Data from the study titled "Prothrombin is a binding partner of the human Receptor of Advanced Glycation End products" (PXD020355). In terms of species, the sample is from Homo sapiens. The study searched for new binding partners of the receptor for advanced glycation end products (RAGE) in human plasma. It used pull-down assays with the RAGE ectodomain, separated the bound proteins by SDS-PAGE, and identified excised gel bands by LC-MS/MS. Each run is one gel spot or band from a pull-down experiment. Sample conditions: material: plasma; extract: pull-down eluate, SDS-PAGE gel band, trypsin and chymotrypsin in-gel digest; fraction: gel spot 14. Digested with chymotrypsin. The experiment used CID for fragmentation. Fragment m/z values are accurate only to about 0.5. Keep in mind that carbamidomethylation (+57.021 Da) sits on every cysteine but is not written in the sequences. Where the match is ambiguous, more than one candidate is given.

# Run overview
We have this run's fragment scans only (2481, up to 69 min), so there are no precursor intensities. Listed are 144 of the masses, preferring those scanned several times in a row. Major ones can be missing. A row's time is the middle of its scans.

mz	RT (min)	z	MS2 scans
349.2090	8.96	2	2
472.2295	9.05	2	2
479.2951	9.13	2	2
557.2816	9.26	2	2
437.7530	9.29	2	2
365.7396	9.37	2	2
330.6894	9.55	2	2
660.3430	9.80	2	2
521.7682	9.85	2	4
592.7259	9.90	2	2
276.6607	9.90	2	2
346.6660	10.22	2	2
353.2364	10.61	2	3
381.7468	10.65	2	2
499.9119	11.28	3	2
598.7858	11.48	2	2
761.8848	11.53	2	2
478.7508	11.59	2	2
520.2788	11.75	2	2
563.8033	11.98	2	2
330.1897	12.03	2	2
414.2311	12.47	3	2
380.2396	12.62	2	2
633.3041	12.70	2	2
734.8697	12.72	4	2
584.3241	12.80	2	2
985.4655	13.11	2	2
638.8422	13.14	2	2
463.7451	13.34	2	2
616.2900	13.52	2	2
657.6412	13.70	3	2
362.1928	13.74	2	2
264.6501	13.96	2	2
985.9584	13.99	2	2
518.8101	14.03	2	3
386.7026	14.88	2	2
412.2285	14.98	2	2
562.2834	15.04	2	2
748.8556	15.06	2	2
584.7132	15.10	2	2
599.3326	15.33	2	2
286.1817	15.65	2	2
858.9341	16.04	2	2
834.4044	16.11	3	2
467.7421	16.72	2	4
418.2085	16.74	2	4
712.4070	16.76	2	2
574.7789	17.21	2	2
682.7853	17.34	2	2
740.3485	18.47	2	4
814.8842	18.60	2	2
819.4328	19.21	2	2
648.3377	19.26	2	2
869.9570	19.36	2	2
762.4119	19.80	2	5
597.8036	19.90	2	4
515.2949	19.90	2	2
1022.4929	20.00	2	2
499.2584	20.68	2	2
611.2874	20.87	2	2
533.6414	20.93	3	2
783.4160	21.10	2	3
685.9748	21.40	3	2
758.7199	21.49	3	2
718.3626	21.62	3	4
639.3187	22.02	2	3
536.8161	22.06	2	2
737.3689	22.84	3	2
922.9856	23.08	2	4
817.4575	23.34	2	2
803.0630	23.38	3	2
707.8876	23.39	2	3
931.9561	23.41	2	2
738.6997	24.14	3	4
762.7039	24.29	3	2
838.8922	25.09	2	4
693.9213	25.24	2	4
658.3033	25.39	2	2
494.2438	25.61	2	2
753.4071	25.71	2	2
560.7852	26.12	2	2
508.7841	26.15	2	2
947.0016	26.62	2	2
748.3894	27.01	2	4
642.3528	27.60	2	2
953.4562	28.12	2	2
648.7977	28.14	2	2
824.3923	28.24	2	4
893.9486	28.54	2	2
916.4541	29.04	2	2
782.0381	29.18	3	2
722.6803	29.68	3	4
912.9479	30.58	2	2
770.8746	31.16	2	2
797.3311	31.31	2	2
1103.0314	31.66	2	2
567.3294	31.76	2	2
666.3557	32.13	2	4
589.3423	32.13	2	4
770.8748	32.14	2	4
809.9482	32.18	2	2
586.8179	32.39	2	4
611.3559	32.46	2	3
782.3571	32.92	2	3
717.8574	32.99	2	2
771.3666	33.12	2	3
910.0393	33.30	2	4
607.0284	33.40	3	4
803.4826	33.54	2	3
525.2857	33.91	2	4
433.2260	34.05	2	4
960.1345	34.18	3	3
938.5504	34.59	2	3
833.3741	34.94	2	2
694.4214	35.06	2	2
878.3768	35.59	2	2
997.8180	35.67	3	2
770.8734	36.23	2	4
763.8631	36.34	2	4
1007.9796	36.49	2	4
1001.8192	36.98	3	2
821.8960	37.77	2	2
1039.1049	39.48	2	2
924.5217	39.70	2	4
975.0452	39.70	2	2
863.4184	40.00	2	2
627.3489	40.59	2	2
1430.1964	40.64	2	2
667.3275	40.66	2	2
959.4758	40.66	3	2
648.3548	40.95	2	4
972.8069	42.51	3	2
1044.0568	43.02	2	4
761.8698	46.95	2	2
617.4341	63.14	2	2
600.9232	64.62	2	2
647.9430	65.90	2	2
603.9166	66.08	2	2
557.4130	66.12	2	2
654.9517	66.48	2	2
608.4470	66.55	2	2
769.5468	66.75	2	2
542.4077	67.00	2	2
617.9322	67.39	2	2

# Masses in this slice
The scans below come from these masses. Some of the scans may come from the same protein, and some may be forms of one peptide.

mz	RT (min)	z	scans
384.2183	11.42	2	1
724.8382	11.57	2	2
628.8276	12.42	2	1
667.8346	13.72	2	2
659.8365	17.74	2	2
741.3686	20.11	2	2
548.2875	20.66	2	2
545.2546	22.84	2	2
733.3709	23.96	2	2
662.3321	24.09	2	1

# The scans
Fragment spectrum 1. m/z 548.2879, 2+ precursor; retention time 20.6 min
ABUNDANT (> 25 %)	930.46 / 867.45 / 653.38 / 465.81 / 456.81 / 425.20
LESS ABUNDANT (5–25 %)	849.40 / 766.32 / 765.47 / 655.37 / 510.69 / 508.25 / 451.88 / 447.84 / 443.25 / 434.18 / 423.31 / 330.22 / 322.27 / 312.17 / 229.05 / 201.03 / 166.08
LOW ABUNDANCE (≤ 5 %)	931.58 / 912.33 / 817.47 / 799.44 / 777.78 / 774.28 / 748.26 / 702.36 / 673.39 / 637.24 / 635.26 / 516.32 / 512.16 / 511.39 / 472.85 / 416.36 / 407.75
Assignments: 166.08 [y1], 322.27 [y2], 423.31 [y3], 653.38 [y5], 766.32 [y6], 867.45 [y7], 434.18 [y7++], 229.05 [b2], 330.22 [b3], 443.25 [b4], 673.39 [b6], 774.28 [b7], 930.46 [b8], 465.81 [b8++], 635.26 [y5-H2O], 748.26 [y6-H2O], 849.40 [y7-H2O], 312.17 [b3-H2O], 655.37 [b6-H2O], 912.33 [b8-H2O], 201.03 [a2], 516.32 [a5], 425.20 [b4-H2O or y7-H2O++], 931.58 [b8 M+1]
Call: DITLTETRF (almost certain)
From: C4b-binding protein alpha chain (C4BPA, P04003)

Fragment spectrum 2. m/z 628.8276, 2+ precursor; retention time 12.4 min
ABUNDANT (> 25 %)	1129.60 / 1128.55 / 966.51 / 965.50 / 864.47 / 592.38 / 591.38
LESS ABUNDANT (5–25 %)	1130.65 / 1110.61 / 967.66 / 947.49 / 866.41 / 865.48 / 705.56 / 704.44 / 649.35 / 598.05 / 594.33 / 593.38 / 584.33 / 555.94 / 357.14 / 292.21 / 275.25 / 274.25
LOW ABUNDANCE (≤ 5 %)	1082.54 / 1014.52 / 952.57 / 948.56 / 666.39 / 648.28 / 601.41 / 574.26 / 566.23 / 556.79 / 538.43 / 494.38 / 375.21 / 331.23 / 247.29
Assignments: 494.38 [y4], 591.38 [y5], 704.44 [y6], 864.47 [y7], 965.50 [y8], 1128.55 [y9], 292.21 [b2], 666.39 [b5], 1082.54 [b9], 574.26 [y5-NH3], 947.49 [y8-H2O], 1110.61 [y9-H2O], 555.94 [y9-H2O++], 275.25 [b2-NH3], 375.21 [b3-H2O], 648.28 [b5-H2O], 649.35 [b5-NH3], 592.38 [y5 M+1], 705.56 [y6 M+1], 865.48 [y7 M+1], 1129.60 [y9 M+1]
Call: KYTCLPGYVR (almost certain)
From: C4b-binding protein alpha chain (C4BPA, P04003)

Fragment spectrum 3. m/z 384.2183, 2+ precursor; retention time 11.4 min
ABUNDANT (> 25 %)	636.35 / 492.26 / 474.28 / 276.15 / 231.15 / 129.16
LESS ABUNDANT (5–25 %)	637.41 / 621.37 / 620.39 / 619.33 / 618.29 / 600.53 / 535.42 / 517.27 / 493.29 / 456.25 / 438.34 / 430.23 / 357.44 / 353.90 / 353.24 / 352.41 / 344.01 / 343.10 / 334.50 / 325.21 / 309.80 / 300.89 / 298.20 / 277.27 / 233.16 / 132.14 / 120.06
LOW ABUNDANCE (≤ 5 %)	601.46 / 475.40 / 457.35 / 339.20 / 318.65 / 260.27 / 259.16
Assignments: 132.14 [y1], 233.16 [y2], 492.26 [y5], 620.39 [y6], 276.15 [b2], 535.42 [b5], 636.35 [b6], 474.28 [y5-H2O], 259.16 [b2-NH3], 517.27 [b5-H2O], 618.29 [b6-H2O], 475.40 [y5-H2O M+1], 493.29 [y5 M+1], 621.37 [y6 M+1], 637.41 [b6 M+1]
Call: FKTGTTL (almost certain)
From: C4b-binding protein alpha chain (C4BPA, P04003)

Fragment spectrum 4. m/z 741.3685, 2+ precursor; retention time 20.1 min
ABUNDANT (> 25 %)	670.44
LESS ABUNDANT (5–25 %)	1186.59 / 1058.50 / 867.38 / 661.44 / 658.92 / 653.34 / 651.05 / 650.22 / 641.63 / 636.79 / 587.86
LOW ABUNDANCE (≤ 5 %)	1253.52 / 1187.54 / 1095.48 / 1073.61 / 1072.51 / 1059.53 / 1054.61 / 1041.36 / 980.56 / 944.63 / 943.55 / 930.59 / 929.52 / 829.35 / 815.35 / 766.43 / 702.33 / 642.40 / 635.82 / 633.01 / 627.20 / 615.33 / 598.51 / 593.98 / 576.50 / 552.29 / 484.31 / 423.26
Relative to scan 1, the neutral mass is about 386.16 Da heavier. The peaks in common include scan 1's y3, y5, y6 and y7. Moved by the same mass, divided by the ion's charge: that scan's b2 to 615.33 (b6 here), b4 to 829.35 (b8 here), b6 to 1059.53 (b10 here), b8++ to 658.92 (b12++ here), y1 to 552.29 (y4 here).
Assignments: 423.26 [y3], 552.29 [y4], 653.34 [y5], 766.43 [y6], 867.38 [y7], 980.56 [y8], 1095.48 [y9], 670.44 [y11++], 615.33 [b6], 829.35 [b8], 930.59 [b9], 1059.53 [b10], 658.92 [b12++], 484.31 [b5-H2O], 650.22 [b12-H2O++ or b12-NH3++]
Call: AAPM(ox)DITLTETRF (almost certain)
From: C4b-binding protein alpha chain (C4BPA, P04003)

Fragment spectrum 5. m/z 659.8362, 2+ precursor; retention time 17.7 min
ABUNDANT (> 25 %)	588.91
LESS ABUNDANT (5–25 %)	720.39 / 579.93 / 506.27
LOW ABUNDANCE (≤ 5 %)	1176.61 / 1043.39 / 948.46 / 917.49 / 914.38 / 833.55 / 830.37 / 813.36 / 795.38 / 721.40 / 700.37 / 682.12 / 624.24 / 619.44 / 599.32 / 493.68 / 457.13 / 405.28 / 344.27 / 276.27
Assignments: 276.27 [y2], 405.28 [y3], 506.27 [y4], 619.44 [y5], 720.39 [y6], 833.55 [y7], 948.46 [y8], 588.91 [y10++], 599.32 [b6], 700.37 [b7], 813.36 [b8], 914.38 [b9], 579.93 [y10-H2O++], 795.38 [b8-H2O], 721.40 [y6 M+1]
Call: AAPMDITLTETR (almost certain)
From: C4b-binding protein alpha chain (C4BPA, P04003)

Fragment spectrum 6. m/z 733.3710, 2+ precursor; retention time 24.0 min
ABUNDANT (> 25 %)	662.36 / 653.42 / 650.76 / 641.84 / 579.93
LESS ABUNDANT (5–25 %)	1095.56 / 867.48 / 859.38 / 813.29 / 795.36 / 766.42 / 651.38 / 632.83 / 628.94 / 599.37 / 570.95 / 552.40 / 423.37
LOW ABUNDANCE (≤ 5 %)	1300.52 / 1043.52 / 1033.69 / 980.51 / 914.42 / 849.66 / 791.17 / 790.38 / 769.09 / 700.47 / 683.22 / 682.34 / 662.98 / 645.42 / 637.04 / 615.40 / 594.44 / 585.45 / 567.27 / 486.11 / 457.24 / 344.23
Against scan 4, this peptide measures about 16.00 Da lighter. The peaks in common include that scan's y3, y4, y5, y6, y7, y8 and y9. Moved by the same mass, divided by the ion's charge: that scan's b6 to 599.37, b8 to 813.29, b9 to 914.42, b10 to 1043.52, b12++ to 650.76.
Assignments: 423.37 [y3], 552.40 [y4], 653.42 [y5], 766.42 [y6], 867.48 [y7], 980.51 [y8], 1095.56 [y9], 662.36 [y11++], 486.11 [b5], 599.37 [b6], 700.47 [b7], 813.29 [b8], 914.42 [b9], 1043.52 [b10], 1300.52 [b12], 650.76 [b12++], 682.34 [b7-H2O], 795.36 [b8-H2O], 641.84 [b12-H2O++]
Call: AAPMDITLTETRF (almost certain)
From: C4b-binding protein alpha chain (C4BPA, P04003)

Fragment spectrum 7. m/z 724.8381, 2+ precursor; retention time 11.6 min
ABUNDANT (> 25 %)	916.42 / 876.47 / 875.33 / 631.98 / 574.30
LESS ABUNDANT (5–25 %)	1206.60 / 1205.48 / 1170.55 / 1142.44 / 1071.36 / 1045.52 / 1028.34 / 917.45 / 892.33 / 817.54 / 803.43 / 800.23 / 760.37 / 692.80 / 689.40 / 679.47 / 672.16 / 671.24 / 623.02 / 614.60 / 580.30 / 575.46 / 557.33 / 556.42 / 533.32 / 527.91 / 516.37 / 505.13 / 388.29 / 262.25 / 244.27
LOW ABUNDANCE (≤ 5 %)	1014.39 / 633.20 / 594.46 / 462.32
Assignments: 262.25 [y2], 574.30 [y5], 689.40 [y6], 916.42 [y8], 1045.52 [y9], 1205.48 [y10], 244.27 [b2], 533.32 [b4], 760.37 [b6], 875.33 [b7], 623.02 [b11++], 556.42 [y5-H2O], 557.33 [y5-NH3], 671.24 [y6-H2O], 1014.39 [b8-NH3], 1170.55 [b10-NH3], 505.13 [a4], 516.37 [b8++ or b4-NH3], 575.46 [y5 M+1], 876.47 [b7 M+1], 917.45 [y8 M+1], 1206.60 [y10 M+1]
Call: SRCEVQDRGVGW (almost certain)
From: C4b-binding protein alpha chain (C4BPA, P04003)

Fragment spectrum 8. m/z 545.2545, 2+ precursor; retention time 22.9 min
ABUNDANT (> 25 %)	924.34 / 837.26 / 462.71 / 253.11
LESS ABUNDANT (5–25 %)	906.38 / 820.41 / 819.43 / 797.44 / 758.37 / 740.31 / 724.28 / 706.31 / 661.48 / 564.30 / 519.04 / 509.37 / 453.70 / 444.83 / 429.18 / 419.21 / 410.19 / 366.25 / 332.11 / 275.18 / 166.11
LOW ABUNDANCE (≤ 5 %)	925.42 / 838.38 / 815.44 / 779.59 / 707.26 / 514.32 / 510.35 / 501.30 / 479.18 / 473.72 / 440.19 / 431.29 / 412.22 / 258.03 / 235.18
Assignments: 166.11 [y1], 253.11 [y2], 366.25 [y3], 564.30 [y5], 661.48 [y6], 758.37 [y7], 815.44 [y8], 275.18 [b2], 332.11 [b3], 429.18 [b4], 724.28 [b7], 837.26 [b8], 924.34 [b9], 235.18 [y2-H2O], 740.31 [y7-H2O], 797.44 [y8-H2O], 258.03 [b2-NH3], 412.22 [b4-NH3], 706.31 [b7-H2O], 819.43 [b8-H2O], 820.41 [b8-NH3], 906.38 [b9-H2O], 838.38 [b8 M+1], 925.42 [b9 M+1]
Call: NCGPPPTLSF (almost certain)
From: C4b-binding protein alpha chain (C4BPA, P04003)

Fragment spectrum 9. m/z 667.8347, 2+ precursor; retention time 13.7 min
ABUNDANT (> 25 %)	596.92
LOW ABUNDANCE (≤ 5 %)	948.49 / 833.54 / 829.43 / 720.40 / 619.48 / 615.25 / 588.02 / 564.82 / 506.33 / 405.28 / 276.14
Against scan 5, this peptide measures about 16.00 Da heavier. Shared peaks include that scan's y2, y3, y4, y6 and y8. Moved by the same mass, divided by the ion's charge: scan 5's b6 to 615.25, b8 to 829.43, y10++ to 596.92.
Assignments: 276.14 [y2], 405.28 [y3], 506.33 [y4], 720.40 [y6], 948.49 [y8], 596.92 [y10++], 615.25 [b6], 829.43 [b8], 588.02 [y10-H2O++]
Call: AAPM(ox)DITLTETR (almost certain)
From: C4b-binding protein alpha chain (C4BPA, P04003)

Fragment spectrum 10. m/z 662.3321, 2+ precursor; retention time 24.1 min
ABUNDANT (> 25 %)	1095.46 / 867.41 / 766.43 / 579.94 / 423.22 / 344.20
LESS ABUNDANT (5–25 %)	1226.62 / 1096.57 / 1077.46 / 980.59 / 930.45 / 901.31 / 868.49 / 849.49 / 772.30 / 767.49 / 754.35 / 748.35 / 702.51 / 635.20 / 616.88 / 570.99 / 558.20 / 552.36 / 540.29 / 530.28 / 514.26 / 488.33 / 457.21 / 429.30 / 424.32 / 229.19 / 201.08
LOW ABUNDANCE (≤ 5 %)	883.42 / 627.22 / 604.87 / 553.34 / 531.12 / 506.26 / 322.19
Compared with scan 6, this peptide measures about 142.08 Da lighter. The peaks in common include that scan's y3, y4, y6, y7, y8 and y9. Shifted by that mass: that scan's b5 to 344.20 (b3 here), b6 to 457.21 (b4 here), b7 to 558.20 (b5 here), b9 to 772.30 (b7 here), b10 to 901.31 (b8 here).
Assignments: 322.19 [y2], 423.22 [y3], 552.36 [y4], 766.43 [y6], 867.41 [y7], 980.59 [y8], 1095.46 [y9], 1226.62 [y10], 229.19 [b2], 344.20 [b3], 457.21 [b4], 558.20 [b5], 772.30 [b7], 901.31 [b8], 579.94 [b10++], 635.20 [y5-H2O], 748.35 [y6-H2O], 849.49 [y7-H2O], 1077.46 [y9-H2O], 604.87 [y10-H2O++], 540.29 [b5-H2O], 754.35 [b7-H2O], 883.42 [b8-H2O], 570.99 [b10-H2O++], 201.08 [a2], 429.30 [a4], 530.28 [a5], 424.32 [y3 M+1], 553.34 [y4 M+1], 767.49 [y6 M+1], 868.49 [y7 M+1], 1096.57 [y9 M+1]
Call: PMDITLTETRF (almost certain)
From: C4b-binding protein alpha chain (C4BPA, P04003)

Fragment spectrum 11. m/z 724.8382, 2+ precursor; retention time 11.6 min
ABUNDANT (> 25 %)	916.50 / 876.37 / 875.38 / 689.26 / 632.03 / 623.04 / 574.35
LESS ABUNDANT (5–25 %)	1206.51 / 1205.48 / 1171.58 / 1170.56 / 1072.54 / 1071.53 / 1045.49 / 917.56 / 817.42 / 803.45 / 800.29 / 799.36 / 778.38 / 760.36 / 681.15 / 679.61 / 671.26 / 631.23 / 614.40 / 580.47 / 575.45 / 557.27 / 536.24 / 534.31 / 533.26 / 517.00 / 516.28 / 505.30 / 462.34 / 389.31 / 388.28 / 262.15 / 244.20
The same precursor as scan 7 and at about the same time. Shared peaks include that scan's b7, b11++, y2, y5, y6, y8, y9 and y10.
Assignments: 262.15 [y2], 574.35 [y5], 689.26 [y6], 817.42 [y7], 916.50 [y8], 1045.49 [y9], 1205.48 [y10], 244.20 [b2], 533.26 [b4], 760.36 [b6], 875.38 [b7], 623.04 [b11++], 557.27 [y5-NH3], 671.26 [y6-H2O], 799.36 [y7-H2O], 800.29 [y7-NH3], 614.40 [b5-H2O], 1071.53 [b9-NH3], 1170.56 [b10-NH3], 505.30 [a4], 516.28 [b4-NH3 or b8++], 534.31 [b4 M+1], 575.45 [y5 M+1], 876.37 [b7 M+1], 917.56 [y8 M+1], 1072.54 [b9-NH3 M+1], 1171.58 [b10-NH3 M+1], 1206.51 [y10 M+1]
Call: SRCEVQDRGVGW (almost certain)
From: C4b-binding protein alpha chain (C4BPA, P04003)

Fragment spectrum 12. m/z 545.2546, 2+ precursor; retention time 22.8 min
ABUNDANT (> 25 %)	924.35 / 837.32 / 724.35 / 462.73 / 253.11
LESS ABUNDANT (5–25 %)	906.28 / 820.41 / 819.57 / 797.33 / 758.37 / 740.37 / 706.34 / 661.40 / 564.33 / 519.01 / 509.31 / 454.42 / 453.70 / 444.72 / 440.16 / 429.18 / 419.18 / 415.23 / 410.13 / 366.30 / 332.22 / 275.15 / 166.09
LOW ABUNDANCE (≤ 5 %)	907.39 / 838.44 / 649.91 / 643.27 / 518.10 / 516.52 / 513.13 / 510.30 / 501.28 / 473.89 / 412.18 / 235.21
The same precursor as scan 8 and at about the same time. Shared peaks include scan 8's b8, b9, y1, y2, y3, y5, y6 and y7.
Assignments: 166.09 [y1], 253.11 [y2], 366.30 [y3], 564.33 [y5], 661.40 [y6], 758.37 [y7], 275.15 [b2], 332.22 [b3], 429.18 [b4], 724.35 [b7], 837.32 [b8], 924.35 [b9], 235.21 [y2-H2O], 643.27 [y6-H2O], 740.37 [y7-H2O], 412.18 [b4-NH3], 706.34 [b7-H2O], 820.41 [b8-NH3], 838.44 [b8 M+1]
Call: NCGPPPTLSF (almost certain)
From: C4b-binding protein alpha chain (C4BPA, P04003)

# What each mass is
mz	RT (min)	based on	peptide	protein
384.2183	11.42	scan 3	FKTGTTL	C4BPA
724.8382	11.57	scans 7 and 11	SRCEVQDRGVGW	C4BPA
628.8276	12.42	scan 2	KYTCLPGYVR	C4BPA
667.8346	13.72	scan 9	AAPM(ox)DITLTETR	C4BPA
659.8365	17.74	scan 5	AAPMDITLTETR	C4BPA
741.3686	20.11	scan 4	AAPM(ox)DITLTETRF	C4BPA
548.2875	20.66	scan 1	DITLTETRF	C4BPA
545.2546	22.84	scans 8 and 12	NCGPPPTLSF	C4BPA
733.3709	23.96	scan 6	AAPMDITLTETRF	C4BPA
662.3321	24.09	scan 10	PMDITLTETRF	C4BPA

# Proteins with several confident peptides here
- Scans 1, 2, 3, 4, 5, 6, 7, 8, 9, 10, 11 and 12: 8 peptides of C4b-binding protein alpha chain (C4BPA, P04003). These scans cover residues 49-87 and 152-163 of its 597 residues.